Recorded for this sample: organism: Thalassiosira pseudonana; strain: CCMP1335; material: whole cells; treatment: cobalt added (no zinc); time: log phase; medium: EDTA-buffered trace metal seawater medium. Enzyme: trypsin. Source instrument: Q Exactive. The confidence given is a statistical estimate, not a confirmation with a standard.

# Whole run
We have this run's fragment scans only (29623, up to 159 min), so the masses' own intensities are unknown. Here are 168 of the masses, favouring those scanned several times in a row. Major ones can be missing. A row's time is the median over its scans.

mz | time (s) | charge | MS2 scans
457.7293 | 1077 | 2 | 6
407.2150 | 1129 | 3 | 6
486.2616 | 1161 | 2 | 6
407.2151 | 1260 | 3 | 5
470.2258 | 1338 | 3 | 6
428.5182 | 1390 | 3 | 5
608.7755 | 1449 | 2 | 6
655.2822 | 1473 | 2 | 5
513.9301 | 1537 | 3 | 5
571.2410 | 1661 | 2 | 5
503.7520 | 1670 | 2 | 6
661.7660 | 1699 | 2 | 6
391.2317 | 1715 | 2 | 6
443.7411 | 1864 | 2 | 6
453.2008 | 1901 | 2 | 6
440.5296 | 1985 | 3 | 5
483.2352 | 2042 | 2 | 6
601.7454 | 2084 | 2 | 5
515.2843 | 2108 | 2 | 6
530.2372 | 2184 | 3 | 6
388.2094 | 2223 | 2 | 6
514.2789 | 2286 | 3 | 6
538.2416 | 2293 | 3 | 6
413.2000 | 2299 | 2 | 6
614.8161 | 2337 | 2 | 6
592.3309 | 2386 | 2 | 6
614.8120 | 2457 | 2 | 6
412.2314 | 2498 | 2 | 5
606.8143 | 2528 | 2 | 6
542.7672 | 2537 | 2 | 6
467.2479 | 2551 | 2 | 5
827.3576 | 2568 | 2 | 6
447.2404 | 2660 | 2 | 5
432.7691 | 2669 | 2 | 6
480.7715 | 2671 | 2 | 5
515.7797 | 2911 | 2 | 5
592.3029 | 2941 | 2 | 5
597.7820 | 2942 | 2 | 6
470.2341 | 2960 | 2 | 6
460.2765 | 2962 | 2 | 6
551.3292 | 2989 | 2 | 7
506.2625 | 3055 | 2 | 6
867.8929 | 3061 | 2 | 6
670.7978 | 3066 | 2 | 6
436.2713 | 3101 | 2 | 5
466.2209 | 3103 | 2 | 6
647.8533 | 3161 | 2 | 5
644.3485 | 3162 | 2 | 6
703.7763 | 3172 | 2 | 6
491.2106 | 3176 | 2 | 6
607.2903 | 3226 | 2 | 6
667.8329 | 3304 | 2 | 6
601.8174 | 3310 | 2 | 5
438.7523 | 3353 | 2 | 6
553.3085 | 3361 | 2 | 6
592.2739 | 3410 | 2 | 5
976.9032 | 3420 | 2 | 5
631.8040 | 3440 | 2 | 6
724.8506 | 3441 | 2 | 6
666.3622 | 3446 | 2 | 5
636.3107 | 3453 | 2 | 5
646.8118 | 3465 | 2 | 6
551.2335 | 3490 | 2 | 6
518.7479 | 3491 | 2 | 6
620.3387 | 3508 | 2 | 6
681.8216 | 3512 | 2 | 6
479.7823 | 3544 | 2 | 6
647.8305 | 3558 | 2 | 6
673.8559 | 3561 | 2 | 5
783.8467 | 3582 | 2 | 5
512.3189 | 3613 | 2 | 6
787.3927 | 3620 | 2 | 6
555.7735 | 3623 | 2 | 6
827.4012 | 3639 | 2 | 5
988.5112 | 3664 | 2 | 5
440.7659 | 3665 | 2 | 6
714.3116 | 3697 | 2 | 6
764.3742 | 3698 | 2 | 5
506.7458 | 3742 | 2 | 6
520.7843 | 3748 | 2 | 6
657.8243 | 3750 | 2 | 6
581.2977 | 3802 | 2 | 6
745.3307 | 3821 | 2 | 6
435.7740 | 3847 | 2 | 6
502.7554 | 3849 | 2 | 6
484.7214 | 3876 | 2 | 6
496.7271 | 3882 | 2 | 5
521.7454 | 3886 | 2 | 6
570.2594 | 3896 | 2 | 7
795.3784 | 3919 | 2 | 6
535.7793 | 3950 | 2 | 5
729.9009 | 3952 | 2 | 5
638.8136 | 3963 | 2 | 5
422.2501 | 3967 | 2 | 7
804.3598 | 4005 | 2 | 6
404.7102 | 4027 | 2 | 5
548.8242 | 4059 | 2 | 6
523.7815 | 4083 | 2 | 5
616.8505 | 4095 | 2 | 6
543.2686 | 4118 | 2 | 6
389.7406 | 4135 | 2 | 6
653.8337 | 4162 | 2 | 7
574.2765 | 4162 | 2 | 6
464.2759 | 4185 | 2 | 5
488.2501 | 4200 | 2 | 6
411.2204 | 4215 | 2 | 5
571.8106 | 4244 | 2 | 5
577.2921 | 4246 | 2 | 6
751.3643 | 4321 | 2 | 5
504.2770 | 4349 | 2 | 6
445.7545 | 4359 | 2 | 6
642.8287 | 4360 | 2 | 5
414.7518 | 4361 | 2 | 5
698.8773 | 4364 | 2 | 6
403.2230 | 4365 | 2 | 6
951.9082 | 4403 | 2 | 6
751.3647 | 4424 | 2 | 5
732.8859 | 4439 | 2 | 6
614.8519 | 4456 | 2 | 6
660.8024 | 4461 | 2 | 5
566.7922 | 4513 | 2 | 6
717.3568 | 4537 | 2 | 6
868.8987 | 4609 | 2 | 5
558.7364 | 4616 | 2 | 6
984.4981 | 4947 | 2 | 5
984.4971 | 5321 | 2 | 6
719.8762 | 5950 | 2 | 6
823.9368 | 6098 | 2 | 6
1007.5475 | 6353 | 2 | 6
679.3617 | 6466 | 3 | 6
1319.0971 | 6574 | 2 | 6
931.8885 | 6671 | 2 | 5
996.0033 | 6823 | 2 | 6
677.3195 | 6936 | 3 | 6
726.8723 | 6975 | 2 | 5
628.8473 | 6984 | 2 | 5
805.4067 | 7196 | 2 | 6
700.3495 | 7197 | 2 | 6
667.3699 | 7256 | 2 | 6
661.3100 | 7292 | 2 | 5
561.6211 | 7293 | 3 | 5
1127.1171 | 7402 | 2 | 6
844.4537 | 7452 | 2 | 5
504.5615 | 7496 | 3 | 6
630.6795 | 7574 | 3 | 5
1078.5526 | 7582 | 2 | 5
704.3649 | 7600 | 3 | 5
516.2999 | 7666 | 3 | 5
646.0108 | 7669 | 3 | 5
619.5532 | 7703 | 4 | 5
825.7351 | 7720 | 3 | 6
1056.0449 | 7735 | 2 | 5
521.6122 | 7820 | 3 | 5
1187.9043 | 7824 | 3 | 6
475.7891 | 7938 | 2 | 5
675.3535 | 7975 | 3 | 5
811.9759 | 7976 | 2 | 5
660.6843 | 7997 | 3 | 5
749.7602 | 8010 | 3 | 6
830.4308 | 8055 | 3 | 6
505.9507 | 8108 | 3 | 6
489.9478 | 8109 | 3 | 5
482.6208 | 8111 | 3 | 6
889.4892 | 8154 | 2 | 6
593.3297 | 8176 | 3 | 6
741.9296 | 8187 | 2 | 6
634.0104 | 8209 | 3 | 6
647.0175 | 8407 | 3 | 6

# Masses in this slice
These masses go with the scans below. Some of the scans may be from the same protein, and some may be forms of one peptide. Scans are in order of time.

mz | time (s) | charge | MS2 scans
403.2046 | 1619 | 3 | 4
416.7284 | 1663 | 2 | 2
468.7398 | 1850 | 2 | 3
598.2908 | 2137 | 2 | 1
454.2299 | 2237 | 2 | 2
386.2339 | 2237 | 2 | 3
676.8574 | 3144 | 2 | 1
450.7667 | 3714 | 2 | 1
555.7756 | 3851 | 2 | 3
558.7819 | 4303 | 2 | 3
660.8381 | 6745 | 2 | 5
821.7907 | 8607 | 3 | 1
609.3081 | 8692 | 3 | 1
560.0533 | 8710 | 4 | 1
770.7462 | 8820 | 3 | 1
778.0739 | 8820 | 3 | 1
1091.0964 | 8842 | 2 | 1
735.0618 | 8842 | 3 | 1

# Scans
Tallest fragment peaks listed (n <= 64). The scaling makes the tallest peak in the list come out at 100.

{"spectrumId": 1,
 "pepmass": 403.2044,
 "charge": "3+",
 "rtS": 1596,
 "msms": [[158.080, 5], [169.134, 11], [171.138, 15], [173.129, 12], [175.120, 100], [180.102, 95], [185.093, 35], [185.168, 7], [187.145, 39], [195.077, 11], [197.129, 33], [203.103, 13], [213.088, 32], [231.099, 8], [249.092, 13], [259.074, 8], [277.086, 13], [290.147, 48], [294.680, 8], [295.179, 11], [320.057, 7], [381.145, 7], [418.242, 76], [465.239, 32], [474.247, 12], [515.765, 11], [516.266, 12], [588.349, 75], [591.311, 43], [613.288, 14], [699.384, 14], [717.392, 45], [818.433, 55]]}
Possible peptides:
1) LM[+15.9949]ETEGLKDR [near certain]
Fragment ions: 175.120 (y1) | 290.147 (y2) | 418.242 (y3) | 588.349 (y5) | 294.680 (y5++) | 717.392 (y6) | 818.433 (y7) | 474.247 (y8++) | 699.384 (y6-H2O) | 465.239 (y8-H2O++) | 197.129 (b2-CH4SO) | 613.288 (b6-CH4SO) | 203.103 (ET-CO internal) | 213.088 (ET-H2O internal) | 231.099 (ET internal) | 249.092 (M[+15.9949]E-CO internal) | 259.074 (M[+15.9949]E-H2O internal) | 277.086 (M[+15.9949]E internal)

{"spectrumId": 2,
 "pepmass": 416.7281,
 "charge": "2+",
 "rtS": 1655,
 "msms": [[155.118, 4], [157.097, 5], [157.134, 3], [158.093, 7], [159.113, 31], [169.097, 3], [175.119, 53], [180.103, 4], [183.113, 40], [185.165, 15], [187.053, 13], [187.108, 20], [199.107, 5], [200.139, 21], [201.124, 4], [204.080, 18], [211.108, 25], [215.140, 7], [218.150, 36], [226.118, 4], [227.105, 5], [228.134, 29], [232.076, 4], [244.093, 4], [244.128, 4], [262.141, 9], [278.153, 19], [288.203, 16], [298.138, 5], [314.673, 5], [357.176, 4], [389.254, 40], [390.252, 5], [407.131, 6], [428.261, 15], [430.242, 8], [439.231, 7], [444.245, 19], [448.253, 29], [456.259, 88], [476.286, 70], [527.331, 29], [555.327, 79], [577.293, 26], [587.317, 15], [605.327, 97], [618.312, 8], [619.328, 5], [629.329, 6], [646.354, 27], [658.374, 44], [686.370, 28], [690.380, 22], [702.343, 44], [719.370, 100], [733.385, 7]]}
Possible peptides:
1) LNESTIR [near certain]
Fragment ions: 175.119 (y1) | 288.203 (y2) | 389.254 (y3) | 476.286 (y4) | 605.327 (y5) | 719.370 (y6) | 228.134 (b2) | 357.176 (b3) | 158.093 (y1-NH3) | 587.317 (y5-H2O) | 702.343 (y6-NH3) | 211.108 (b2-NH3) | 200.139 (a2) | 215.140 (TI internal) | 244.093 (NE internal)

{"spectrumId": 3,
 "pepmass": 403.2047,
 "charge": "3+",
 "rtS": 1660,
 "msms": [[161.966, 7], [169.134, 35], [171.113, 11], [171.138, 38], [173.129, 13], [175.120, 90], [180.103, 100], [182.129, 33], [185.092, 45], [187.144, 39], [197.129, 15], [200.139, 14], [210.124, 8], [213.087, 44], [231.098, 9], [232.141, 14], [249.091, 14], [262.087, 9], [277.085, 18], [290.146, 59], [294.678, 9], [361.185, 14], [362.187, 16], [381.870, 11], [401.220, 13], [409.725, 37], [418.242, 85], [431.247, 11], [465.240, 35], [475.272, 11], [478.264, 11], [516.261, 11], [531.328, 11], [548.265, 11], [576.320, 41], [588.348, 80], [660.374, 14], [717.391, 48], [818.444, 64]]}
Same precursor as scan 1. The peaks in common include scan 1's y1, y2, y3, y5, y5++, y6 and y7.
Possible peptides:
1) LM[+15.9949]ETEGLKDR [near certain]
Fragment ions: 175.120 (y1) | 290.146 (y2) | 418.242 (y3) | 531.328 (y4) | 588.348 (y5) | 294.678 (y5++) | 717.391 (y6) | 818.444 (y7) | 409.725 (y7++) | 401.220 (y3-NH3) | 465.240 (y8-H2O++) | 197.129 (b2-CH4SO) | 381.870 (precursor-CH4SO+++) | 171.113 (GL internal) | 213.087 (ET-H2O internal) | 231.098 (ET internal) | 249.091 (M[+15.9949]E-CO internal) | 277.085 (M[+15.9949]E internal)

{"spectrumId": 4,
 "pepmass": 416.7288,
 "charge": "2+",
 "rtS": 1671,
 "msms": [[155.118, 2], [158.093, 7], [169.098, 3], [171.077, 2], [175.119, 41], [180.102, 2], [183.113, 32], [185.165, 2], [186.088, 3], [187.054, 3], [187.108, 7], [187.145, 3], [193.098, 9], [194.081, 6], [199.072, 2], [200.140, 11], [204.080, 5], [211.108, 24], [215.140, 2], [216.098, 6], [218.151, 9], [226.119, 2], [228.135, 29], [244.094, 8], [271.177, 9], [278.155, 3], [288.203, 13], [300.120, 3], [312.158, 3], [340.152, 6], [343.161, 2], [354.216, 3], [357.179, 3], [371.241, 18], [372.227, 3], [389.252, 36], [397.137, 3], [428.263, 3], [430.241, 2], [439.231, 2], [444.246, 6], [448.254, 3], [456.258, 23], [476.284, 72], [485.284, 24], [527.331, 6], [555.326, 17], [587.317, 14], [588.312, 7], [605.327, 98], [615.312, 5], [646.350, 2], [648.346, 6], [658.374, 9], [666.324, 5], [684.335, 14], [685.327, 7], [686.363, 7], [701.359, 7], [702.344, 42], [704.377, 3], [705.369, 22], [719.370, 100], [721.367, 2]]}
The same precursor as scan 2 and at about the same time. Recurring here: scan 2's b2, b3, y1, y2, y3, y4, y5 and y6.
Possible peptides:
1) LNESTIR [near certain]
Fragment ions: 175.119 (y1) | 288.203 (y2) | 389.252 (y3) | 476.284 (y4) | 605.327 (y5) | 719.370 (y6) | 228.135 (b2) | 357.179 (b3) | 158.093 (y1-NH3) | 271.177 (y2-NH3) | 371.241 (y3-H2O) | 372.227 (y3-NH3) | 587.317 (y5-H2O) | 701.359 (y6-H2O) | 702.344 (y6-NH3) | 211.108 (b2-NH3) | 340.152 (b3-NH3) | 200.140 (a2) | 187.145 (TI-CO internal) | 215.140 (TI internal) | 216.098 (NE-CO internal) | 244.094 (NE internal)

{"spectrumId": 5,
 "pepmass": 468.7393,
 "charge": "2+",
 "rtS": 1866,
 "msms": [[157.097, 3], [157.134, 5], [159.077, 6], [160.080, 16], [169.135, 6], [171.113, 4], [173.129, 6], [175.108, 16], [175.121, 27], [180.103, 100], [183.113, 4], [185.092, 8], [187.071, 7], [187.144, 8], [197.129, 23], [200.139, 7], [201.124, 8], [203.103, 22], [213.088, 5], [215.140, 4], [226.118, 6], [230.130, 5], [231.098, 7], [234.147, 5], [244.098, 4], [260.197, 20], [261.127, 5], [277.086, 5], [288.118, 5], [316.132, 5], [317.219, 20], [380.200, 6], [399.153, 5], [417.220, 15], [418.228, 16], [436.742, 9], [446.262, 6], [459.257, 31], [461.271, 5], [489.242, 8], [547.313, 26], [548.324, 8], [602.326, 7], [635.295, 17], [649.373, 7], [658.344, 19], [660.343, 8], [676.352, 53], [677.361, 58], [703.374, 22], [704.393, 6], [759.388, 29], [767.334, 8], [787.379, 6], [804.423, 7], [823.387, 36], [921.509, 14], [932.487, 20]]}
Against scan 1, this peptide measures about 271.13 Da lighter. Shifted by that mass: that scan's y5 to 317.219 (y3 here), y6 to 446.262 (y4 here), y7 to 547.313 (y5 here).
Possible peptides:
1) LM[+15.9949]ETEGLK [near certain]
Fragment ions: 260.197 (y2) | 317.219 (y3) | 446.262 (y4) | 547.313 (y5) | 676.352 (y6) | 823.387 (y7) | 261.127 (b2) | 658.344 (y6-H2O) | 759.388 (y7-CH4SO) | 197.129 (b2-CH4SO) | 436.742 (precursor-CH4SO++) | 288.118 (TEG internal)

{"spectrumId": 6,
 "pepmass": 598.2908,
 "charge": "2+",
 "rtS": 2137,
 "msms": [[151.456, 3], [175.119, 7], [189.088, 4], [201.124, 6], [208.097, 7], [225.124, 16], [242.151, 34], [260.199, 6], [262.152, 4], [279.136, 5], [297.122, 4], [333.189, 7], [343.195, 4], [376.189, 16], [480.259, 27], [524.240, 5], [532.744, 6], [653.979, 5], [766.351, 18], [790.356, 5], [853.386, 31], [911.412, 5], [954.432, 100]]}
Possible peptides:
1) LQTSGNDFASR [near certain]
Fragment ions: 175.119 (y1) | 262.152 (y2) | 333.189 (y3) | 480.259 (y4) | 766.351 (y7) | 853.386 (y8) | 954.432 (y9) | 242.151 (b2) | 343.195 (b3) | 532.744 (y10-H2O++) | 225.124 (b2-NH3) | 189.088 (TS internal)

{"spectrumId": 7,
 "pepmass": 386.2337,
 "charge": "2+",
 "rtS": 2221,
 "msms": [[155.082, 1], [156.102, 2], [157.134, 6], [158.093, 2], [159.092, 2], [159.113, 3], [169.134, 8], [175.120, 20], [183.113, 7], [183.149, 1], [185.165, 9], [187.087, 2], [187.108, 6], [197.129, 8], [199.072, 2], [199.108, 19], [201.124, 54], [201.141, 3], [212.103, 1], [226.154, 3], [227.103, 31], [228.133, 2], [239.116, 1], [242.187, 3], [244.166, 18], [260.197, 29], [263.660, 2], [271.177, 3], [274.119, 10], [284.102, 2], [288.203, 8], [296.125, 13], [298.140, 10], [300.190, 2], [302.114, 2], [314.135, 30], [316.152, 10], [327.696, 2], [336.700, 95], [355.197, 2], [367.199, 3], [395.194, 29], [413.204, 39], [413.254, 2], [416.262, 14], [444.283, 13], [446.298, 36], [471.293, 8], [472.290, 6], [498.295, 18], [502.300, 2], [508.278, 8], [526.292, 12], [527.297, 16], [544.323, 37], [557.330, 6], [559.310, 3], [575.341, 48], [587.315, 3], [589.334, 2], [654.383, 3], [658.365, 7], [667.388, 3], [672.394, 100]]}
Possible peptides:
1) VPESVLK [very likely]
Fragment ions: 260.197 (y2) | 446.298 (y4) | 575.341 (y5) | 672.394 (y6) | 336.700 (y6++) | 197.129 (b2) | 413.204 (b4) | 242.187 (y2-H2O) | 557.330 (y5-H2O) | 654.383 (y6-H2O) | 327.696 (y6-H2O++) | 395.194 (b4-H2O) | 169.134 (a2) | 159.113 (SV-CO internal) | 187.108 (SV internal) | 199.108 (PE-CO internal) | 227.103 (PE internal) | 296.125 (PES-H2O internal) | 298.140 (ESV-H2O internal) | 300.190 (SVL internal) | 314.135 (PES internal) | 316.152 (ESV internal) | 526.292 (PESVL internal)

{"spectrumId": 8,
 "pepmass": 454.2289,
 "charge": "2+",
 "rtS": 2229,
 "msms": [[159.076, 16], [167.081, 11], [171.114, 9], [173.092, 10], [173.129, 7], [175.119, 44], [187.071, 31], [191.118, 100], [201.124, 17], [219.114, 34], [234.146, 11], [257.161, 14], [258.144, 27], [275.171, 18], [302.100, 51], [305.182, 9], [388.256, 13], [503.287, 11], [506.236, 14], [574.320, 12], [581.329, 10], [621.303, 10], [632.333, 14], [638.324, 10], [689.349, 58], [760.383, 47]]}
Possible peptides:
1) FADADLQK [near certain]
Fragment ions: 275.171 (y2) | 388.256 (y3) | 503.287 (y4) | 574.320 (y5) | 689.349 (y6) | 760.383 (y7) | 219.114 (b2) | 257.161 (y2-H2O) | 258.144 (y2-NH3) | 191.118 (a2) | 159.076 (AD-CO internal) | 187.071 (AD internal) | 302.100 (DAD internal)

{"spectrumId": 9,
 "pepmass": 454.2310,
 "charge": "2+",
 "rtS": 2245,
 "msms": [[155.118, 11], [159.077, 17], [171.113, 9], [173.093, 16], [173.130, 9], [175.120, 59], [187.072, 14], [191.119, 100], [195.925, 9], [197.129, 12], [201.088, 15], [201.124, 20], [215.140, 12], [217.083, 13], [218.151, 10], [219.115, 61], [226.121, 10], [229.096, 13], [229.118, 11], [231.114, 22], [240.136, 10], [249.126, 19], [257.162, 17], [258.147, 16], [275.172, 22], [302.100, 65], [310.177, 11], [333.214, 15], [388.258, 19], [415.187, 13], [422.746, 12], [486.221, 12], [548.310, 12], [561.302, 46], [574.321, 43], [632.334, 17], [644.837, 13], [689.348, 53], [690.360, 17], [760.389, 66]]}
Same precursor as scan 8 and at about the same time. Shared peaks include that scan's b2, y2, y3, y5, y6 and y7.
Possible peptides:
1) FADADLQK [near certain]
Fragment ions: 275.172 (y2) | 388.258 (y3) | 574.321 (y5) | 689.348 (y6) | 760.389 (y7) | 219.115 (b2) | 257.162 (y2-H2O) | 258.147 (y2-NH3) | 191.119 (a2) | 159.077 (AD-CO internal) | 187.072 (AD internal) | 201.124 (DL-CO internal) | 229.118 (DL internal) | 302.100 (DAD internal) | 415.187 (DADL internal)

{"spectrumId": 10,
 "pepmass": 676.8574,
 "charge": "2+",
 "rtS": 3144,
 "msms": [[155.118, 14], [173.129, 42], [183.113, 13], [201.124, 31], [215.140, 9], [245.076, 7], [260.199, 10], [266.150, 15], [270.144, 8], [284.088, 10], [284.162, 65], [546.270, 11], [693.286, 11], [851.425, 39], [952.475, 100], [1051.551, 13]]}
Possible peptides:
1) LSTVTGDQQYIK [very likely]
Fragment ions: 260.199 (y2) | 851.425 (y7) | 952.475 (y8) | 1051.551 (y9) | 201.124 (b2) | 183.113 (b2-H2O) | 284.162 (b3-H2O) | 173.129 (a2)

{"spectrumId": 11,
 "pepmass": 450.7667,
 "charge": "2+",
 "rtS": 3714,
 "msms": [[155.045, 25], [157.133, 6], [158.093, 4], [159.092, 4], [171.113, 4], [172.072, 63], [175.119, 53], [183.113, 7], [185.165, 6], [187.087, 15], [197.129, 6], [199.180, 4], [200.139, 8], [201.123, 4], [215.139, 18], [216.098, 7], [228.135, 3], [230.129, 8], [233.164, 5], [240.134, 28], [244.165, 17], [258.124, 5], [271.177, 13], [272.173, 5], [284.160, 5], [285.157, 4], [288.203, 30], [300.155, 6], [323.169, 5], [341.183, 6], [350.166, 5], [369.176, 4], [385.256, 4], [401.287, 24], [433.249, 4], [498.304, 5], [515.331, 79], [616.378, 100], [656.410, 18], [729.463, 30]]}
Possible peptides:
1) GNLTNIIR [near certain]
Fragment ions: 175.119 (y1) | 288.203 (y2) | 401.287 (y3) | 515.331 (y4) | 616.378 (y5) | 729.463 (y6) | 172.072 (b2) | 285.157 (b3) | 158.093 (y1-NH3) | 271.177 (y2-NH3) | 498.304 (y4-NH3) | 155.045 (b2-NH3) | 369.176 (b4-NH3) | 197.129 (LT-H2O internal) | 200.139 (NL-CO internal) | 215.139 (LT internal) | 216.098 (TN internal) | 228.135 (NL internal)

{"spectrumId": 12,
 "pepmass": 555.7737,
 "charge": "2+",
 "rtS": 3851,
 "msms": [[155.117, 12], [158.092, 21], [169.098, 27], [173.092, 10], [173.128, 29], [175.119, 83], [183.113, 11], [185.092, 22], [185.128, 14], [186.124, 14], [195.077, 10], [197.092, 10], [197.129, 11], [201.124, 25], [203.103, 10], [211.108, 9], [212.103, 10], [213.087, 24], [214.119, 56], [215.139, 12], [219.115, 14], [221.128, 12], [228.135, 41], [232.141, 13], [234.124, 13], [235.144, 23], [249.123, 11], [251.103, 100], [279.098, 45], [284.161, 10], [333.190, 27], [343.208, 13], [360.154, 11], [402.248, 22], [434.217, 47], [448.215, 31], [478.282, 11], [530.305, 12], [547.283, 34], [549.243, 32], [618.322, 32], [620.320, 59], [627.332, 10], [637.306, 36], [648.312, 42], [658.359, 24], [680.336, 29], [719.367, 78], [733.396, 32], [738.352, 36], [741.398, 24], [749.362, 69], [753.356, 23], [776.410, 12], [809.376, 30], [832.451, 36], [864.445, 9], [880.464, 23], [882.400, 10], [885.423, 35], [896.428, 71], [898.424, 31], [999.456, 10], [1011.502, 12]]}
Possible peptides:
1) DYLTAVSEGR [near certain]
Fragment ions: 175.119 (y1) | 232.141 (y2) | 448.215 (y4) | 547.283 (y5) | 618.322 (y6) | 719.367 (y7) | 832.451 (y8) | 279.098 (b2) | 158.092 (y1-NH3) | 251.103 (a2)

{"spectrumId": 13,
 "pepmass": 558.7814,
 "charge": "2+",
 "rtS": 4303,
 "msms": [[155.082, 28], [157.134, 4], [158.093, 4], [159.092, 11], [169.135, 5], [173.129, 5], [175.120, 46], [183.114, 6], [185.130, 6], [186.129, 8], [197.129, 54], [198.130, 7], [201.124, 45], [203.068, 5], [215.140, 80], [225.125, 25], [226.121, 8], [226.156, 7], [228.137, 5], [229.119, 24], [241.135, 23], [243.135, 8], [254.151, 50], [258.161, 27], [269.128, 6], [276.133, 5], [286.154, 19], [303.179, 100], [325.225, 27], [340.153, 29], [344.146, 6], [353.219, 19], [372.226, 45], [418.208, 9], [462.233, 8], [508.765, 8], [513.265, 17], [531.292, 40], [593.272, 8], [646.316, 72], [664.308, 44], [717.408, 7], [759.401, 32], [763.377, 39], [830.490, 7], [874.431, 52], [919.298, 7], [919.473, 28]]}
Possible peptides:
1) ELDLDLDQR [near certain]
Fragment ions: 175.120 (y1) | 303.179 (y2) | 418.208 (y3) | 531.292 (y4) | 646.316 (y5) | 759.401 (y6) | 874.431 (y7) | 243.135 (b2) | 158.093 (y1-NH3) | 286.154 (y2-NH3) | 225.125 (b2-H2O) | 340.153 (b3-H2O) | 215.140 (a2) | 201.124 (LD-CO internal) | 229.119 (LD internal) | 344.146 (DLD internal)

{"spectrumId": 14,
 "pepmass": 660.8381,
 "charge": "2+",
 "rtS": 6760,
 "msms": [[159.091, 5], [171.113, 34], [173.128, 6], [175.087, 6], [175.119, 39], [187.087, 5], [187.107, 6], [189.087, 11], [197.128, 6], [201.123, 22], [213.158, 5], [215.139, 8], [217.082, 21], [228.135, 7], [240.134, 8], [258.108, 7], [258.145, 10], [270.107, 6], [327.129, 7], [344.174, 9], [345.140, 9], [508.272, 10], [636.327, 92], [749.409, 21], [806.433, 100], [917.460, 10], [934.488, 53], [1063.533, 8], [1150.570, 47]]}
Possible peptides:
1) VASEQGIGAFWR [near certain]
Fragment ions: 175.119 (y1) | 508.272 (y3) | 636.327 (y5) | 749.409 (y6) | 806.433 (y7) | 934.488 (y8) | 1063.533 (y9) | 1150.570 (y10) | 171.113 (b2) | 258.145 (b3) | 344.174 (y2-NH3) | 917.460 (y8-NH3) | 240.134 (b3-H2O) | 189.087 (SE-CO internal) | 217.082 (SE internal) | 228.135 (GIG internal) | 258.108 (EQ internal) | 327.129 (SEQ-H2O internal) | 345.140 (SEQ internal) | 159.091 (W immonium)

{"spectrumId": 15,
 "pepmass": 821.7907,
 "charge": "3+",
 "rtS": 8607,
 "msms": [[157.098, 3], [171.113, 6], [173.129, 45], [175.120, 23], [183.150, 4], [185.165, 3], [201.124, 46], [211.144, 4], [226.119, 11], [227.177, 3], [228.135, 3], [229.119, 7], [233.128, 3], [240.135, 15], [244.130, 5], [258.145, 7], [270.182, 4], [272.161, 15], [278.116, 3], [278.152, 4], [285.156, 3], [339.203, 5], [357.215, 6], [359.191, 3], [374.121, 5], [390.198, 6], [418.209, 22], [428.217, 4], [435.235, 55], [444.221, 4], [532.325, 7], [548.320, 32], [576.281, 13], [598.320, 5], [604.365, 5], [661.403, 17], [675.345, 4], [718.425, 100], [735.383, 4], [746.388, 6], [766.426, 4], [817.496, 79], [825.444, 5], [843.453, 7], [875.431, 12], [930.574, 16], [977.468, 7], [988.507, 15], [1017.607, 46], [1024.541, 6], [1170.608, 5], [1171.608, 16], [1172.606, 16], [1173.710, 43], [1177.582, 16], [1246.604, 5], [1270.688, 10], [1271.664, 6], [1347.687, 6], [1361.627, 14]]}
Possible peptides:
1) TVASSGIGGLYNGIGVSIVGIIPYR [near certain]
Fragment ions: 175.120 (y1) | 435.235 (y3) | 548.320 (y4) | 661.403 (y5) | 718.425 (y6) | 817.496 (y7) | 930.574 (y8) | 1017.607 (y9) | 1173.710 (y11) | 201.124 (b2) | 272.161 (b3) | 359.191 (b4) | 843.453 (b10) | 1177.582 (b13) | 1347.687 (b15) | 418.209 (y3-NH3) | 428.217 (b5-H2O) | 598.320 (b7-H2O) | 825.444 (b10-H2O) | 988.507 (b11-H2O) | 173.129 (a2) | 157.098 (GV internal) | 171.113 (VA internal) | 183.150 (IP-CO internal) | 211.144 (IP internal) | 226.119 (GVS-H2O internal) | 227.177 (II internal) | 228.135 (GIG internal) | 240.135 (VAS-H2O internal) | 244.130 (GVS internal) | 258.145 (VAS internal) | 270.182 (IGV internal) | 278.116 (YN internal) | 285.156 (NGI internal) | 357.215 (IGVS internal)

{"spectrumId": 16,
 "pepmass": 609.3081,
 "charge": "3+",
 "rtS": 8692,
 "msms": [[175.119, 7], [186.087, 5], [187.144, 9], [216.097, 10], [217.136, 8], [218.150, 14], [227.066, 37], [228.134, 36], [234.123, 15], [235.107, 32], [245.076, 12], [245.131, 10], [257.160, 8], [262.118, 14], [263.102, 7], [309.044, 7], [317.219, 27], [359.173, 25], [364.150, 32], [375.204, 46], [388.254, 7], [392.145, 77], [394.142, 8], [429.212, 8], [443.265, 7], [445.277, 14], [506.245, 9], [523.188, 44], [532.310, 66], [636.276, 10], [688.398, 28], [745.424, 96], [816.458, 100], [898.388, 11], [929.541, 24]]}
Possible peptides:
1) [+42.0106]-SDFMINFLAGGVSGAVAK [near certain]
Fragment ions: 218.150 (y2) | 317.219 (y3) | 388.254 (y4) | 445.277 (y5) | 532.310 (y6) | 688.398 (y8) | 745.424 (y9) | 816.458 (y10) | 929.541 (y11) | 245.076 (b2) | 392.145 (b3) | 523.188 (b4) | 636.276 (b5) | 227.066 (b2-H2O) | 364.150 (a3) | 186.087 (AGG internal) | 216.097 (SGA internal) | 217.136 (MI-CO internal) | 228.134 (IN internal) | 234.123 (NF-CO internal) | 235.107 (DF-CO internal) | 245.131 (MI internal) | 262.118 (NF internal) | 263.102 (DF internal) | 359.173 (MIN internal) | 375.204 (INF internal) | 394.142 (DFM internal) | 506.245 (FMIN internal)

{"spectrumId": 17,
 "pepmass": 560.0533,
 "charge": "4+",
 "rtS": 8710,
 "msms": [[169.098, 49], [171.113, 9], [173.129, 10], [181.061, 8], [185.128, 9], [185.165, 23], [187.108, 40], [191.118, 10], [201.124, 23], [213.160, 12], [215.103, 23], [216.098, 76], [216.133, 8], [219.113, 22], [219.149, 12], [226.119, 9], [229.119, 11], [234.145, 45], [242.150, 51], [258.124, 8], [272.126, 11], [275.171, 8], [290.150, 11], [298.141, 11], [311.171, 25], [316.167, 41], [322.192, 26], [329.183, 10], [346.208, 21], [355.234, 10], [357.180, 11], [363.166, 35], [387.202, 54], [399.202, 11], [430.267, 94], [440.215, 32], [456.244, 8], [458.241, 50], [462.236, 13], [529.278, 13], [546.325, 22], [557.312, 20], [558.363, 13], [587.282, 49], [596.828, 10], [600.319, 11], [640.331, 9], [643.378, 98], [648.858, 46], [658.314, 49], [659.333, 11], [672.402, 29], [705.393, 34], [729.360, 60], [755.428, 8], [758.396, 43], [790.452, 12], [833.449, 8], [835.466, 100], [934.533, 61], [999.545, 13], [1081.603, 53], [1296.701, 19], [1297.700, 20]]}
Possible peptides:
1) AAEPAFAAVLSQFVYNKPVSK [near certain]
Fragment ions: 234.145 (y2) | 430.267 (y4) | 558.363 (y5) | 672.402 (y6) | 835.466 (y7) | 934.533 (y8) | 1081.603 (y9) | 1296.701 (y11) | 648.858 (y11++) | 705.393 (y12++) | 790.452 (y14++) | 272.126 (b3) | 440.215 (b5) | 587.282 (b6) | 658.314 (b7) | 729.360 (b8) | 216.133 (y2-H2O) | 596.828 (y10-NH3++) | 640.331 (y11-NH3++) | 169.098 (PA internal) | 171.113 (AV internal) | 173.129 (LS-CO internal) | 185.165 (VL-CO internal) | 187.108 (VS internal) | 191.118 (AF-CO internal) | 201.124 (LS internal) | 213.160 (VL internal) | 216.098 (SQ internal) | 219.113 (AF internal) | 242.150 (AAV internal) | 290.150 (AFA internal) | 298.141 (AEP internal) | 311.171 (LSQ-H2O internal) | 316.167 (PAF internal) | 329.183 (LSQ internal) | 355.234 (AAVL internal) | 363.166 (SQF internal) | 387.202 (PAFA internal) | 458.241 (PAFAA internal) | 462.236 (SQFV internal) | 557.312 (PAFAAV internal) | 1297.700 (y11 M+1)

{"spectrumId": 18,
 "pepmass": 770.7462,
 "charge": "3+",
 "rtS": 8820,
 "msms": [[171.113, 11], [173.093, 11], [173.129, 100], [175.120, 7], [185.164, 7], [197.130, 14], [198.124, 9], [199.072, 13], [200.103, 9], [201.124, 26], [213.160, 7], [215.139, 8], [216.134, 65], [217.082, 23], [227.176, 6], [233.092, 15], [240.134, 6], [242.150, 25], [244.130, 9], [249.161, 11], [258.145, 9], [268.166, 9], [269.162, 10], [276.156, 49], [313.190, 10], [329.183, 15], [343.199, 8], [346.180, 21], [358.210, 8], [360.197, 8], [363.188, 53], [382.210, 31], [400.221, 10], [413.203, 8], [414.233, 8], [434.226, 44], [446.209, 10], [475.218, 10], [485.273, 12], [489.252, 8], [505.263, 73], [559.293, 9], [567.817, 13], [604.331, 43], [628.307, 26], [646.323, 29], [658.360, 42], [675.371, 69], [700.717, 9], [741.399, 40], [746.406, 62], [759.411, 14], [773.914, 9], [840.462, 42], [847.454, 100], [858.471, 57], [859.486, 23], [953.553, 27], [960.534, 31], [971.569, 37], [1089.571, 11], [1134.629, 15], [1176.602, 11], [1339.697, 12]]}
Possible peptides:
1) TVGAAM[+15.9949]VLVLYSEITAAVAASKE [near certain]
Fragment ions: 276.156 (y2) | 363.188 (y3) | 434.226 (y4) | 505.263 (y5) | 604.331 (y6) | 675.371 (y7) | 746.406 (y8) | 847.454 (y9) | 960.534 (y10) | 1089.571 (y11) | 1176.602 (y12) | 201.124 (b2) | 258.145 (b3) | 329.183 (b4) | 400.221 (b5) | 646.323 (b7) | 759.411 (b8) | 858.471 (b9) | 971.569 (b10) | 1134.629 (b11) | 173.093 (y3-H2O++) | 244.130 (y5-H2O++) | 240.134 (b3-H2O) | 382.210 (b5-H2O) | 628.307 (b7-H2O) | 741.399 (b8-H2O) | 840.462 (b9-H2O) | 953.553 (b10-H2O) | 173.129 (a2) | 171.113 (AV internal) | 185.164 (VL-CO internal) | 197.130 (IT-H2O internal) | 198.124 (SK-H2O internal) | 199.072 (SE-H2O internal) | 200.103 (GAA internal) | 213.160 (VL internal) | 215.139 (IT internal) | 216.134 (SK internal) | 217.082 (SE internal) | 242.150 (AAV internal) | 313.190 (AAVA internal) | 343.199 (TAAV internal) | 358.210 (AASK internal) | 360.197 (M[+15.9949]VL internal)

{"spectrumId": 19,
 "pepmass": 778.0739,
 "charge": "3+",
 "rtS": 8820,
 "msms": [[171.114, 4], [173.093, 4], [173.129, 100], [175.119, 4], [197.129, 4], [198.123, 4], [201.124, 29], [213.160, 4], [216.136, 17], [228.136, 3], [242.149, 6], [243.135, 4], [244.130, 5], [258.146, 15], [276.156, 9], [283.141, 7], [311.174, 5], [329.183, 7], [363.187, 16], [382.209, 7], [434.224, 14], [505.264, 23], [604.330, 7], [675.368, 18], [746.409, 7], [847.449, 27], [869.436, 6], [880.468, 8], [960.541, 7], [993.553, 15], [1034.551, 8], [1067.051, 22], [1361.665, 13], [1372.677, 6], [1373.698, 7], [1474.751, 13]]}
Compared with scan 18, the neutral mass is about 21.98 Da heavier. Shared peaks include scan 18's y3, y4, y5, y6, y7, y8, y9 and y10.
Possible peptides:
1) TVGAAM[+15.9949]VLVLYSEITAAVAASKE with a sodium ion in place of a proton (+21.982 Da); the site is not settled [very likely]
Fragment ions: 276.156 (y2) | 363.187 (y3) | 434.224 (y4) | 505.264 (y5) | 604.330 (y6) | 675.368 (y7) | 746.409 (y8) | 847.449 (y9) | 960.541 (y10) | 1361.665 (y13) | 1474.751 (y14) | 201.124 (b2) | 258.146 (b3) | 329.183 (b4) | 1372.677 (b13) | 173.093 (y3-H2O++) | 244.130 (y5-H2O++) | 311.174 (b4-H2O) | 382.209 (b5-H2O) | 173.129 (a2) | 171.114 (AV internal) | 198.123 (SK-H2O internal) | 213.160 (VL internal) | 216.136 (SK internal) | 228.136 (VGA internal) | 242.149 (AAV internal)

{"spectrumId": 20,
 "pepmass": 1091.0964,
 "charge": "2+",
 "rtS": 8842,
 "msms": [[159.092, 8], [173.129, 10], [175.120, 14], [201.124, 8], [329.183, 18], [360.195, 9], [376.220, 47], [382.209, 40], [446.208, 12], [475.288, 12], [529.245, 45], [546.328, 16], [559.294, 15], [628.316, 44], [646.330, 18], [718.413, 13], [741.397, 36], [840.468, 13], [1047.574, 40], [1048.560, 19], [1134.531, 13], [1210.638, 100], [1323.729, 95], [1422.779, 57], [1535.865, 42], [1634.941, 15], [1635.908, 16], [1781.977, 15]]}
Relative to scan 18, the neutral mass is about 129.04 Da lighter. The peaks in common include that scan's b2, b4 and b7. Moved by the same mass: that scan's y5 to 376.220 (y4 here), y6 to 475.288 (y5 here), y7 to 546.328 (y6 here), y9 to 718.413 (y8 here), y12 to 1047.574 (y11 here).
Possible peptides:
1) TVGAAM[+15.9949]VLVLYSEITAAVAASK [near certain]
Fragment ions: 376.220 (y4) | 475.288 (y5) | 546.328 (y6) | 718.413 (y8) | 1047.574 (y11) | 1210.638 (y12) | 1323.729 (y13) | 1422.779 (y14) | 1535.865 (y15) | 1634.941 (y16) | 1781.977 (y17) | 201.124 (b2) | 329.183 (b4) | 646.330 (b7) | 382.209 (b5-H2O) | 529.245 (b6-H2O) | 628.316 (b7-H2O) | 741.397 (b8-H2O) | 840.468 (b9-H2O) | 173.129 (a2) | 360.195 (M[+15.9949]VL internal)

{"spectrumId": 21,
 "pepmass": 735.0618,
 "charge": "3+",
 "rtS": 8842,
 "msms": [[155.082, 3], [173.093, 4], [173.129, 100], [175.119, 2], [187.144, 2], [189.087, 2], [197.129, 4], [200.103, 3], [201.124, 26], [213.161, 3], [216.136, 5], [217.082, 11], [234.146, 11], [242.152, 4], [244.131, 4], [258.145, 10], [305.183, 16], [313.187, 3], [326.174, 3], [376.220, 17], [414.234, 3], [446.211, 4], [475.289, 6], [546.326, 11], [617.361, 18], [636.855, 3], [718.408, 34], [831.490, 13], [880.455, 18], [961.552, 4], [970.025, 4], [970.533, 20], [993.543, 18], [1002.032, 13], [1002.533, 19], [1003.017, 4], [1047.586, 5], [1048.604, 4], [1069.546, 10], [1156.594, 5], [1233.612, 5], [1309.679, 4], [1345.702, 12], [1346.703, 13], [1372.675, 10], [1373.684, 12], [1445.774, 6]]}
Possible peptides: none found

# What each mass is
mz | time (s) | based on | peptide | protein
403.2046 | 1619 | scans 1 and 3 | LM[+15.9949]ETEGLKDR | Sugar phosphate transporter domain-containing protein (B8LE40)
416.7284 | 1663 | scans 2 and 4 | LNESTIR | RL7
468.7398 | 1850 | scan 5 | LM[+15.9949]ETEGLK | Sugar phosphate transporter domain-containing protein (B8LE40)
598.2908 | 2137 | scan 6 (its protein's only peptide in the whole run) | LQTSGNDFASR | Coatomer COPII (B8CC85) (rests on one peptide)
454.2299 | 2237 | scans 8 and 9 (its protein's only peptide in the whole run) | FADADLQK | SD-repeat containing protein B domain-containing protein (B8LBV6) (rests on one peptide)
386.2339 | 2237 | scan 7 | VPESVLK | RL7
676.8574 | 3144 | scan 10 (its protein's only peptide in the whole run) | LSTVTGDQQYIK | Coronin (B8C9C3) (rests on one peptide)
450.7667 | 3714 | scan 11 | GNLTNIIR | ANT1
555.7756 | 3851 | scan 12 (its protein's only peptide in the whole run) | DYLTAVSEGR | RPN8 (rests on one peptide)
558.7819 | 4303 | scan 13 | ELDLDLDQR | gltD
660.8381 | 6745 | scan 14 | VASEQGIGAFWR | ANT1
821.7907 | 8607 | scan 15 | TVASSGIGGLYNGIGVSIVGIIPYR | ANT1
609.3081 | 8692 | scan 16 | [+42.0106]-SDFMINFLAGGVSGAVAK | ANT1
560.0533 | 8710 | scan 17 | AAEPAFAAVLSQFVYNKPVSK | Sugar phosphate transporter domain-containing protein (B8LE40)
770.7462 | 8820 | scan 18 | TVGAAM[+15.9949]VLVLYSEITAAVAASKE | ANT1
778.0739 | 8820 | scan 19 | TVGAAM[+15.9949]VLVLYSEITAAVAASKE with a sodium ion in place of a proton (+21.982 Da); the site is not settled | ANT1
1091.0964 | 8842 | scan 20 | TVGAAM[+15.9949]VLVLYSEITAAVAASK | ANT1
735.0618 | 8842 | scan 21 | unassigned | -

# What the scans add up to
- Scans 1, 3, 5 and 17: 3 peptides of Sugar phosphate transporter domain-containing protein (THAPSDRAFT_bd1154, B8LE40, Thalassiosira pseudonana). These scans cover residues 134-154 and 202-211 of its 339 residues.
- Scans 2, 4 and 7: 2 peptides of RL7, ribosomal protein 7 (RL7, B8BV47, Thalassiosira pseudonana). These scans cover residues 5-11 and 116-122 of its 241 residues.
- Scans 11, 14, 15, 16, 18, 19 and 20: 6 peptides of ADP/ATP translocase (ANT1, B8BR30, Thalassiosira pseudonana). These scans cover residues 2-19, 59-78, 159-183 and 280-302 of its 302 residues.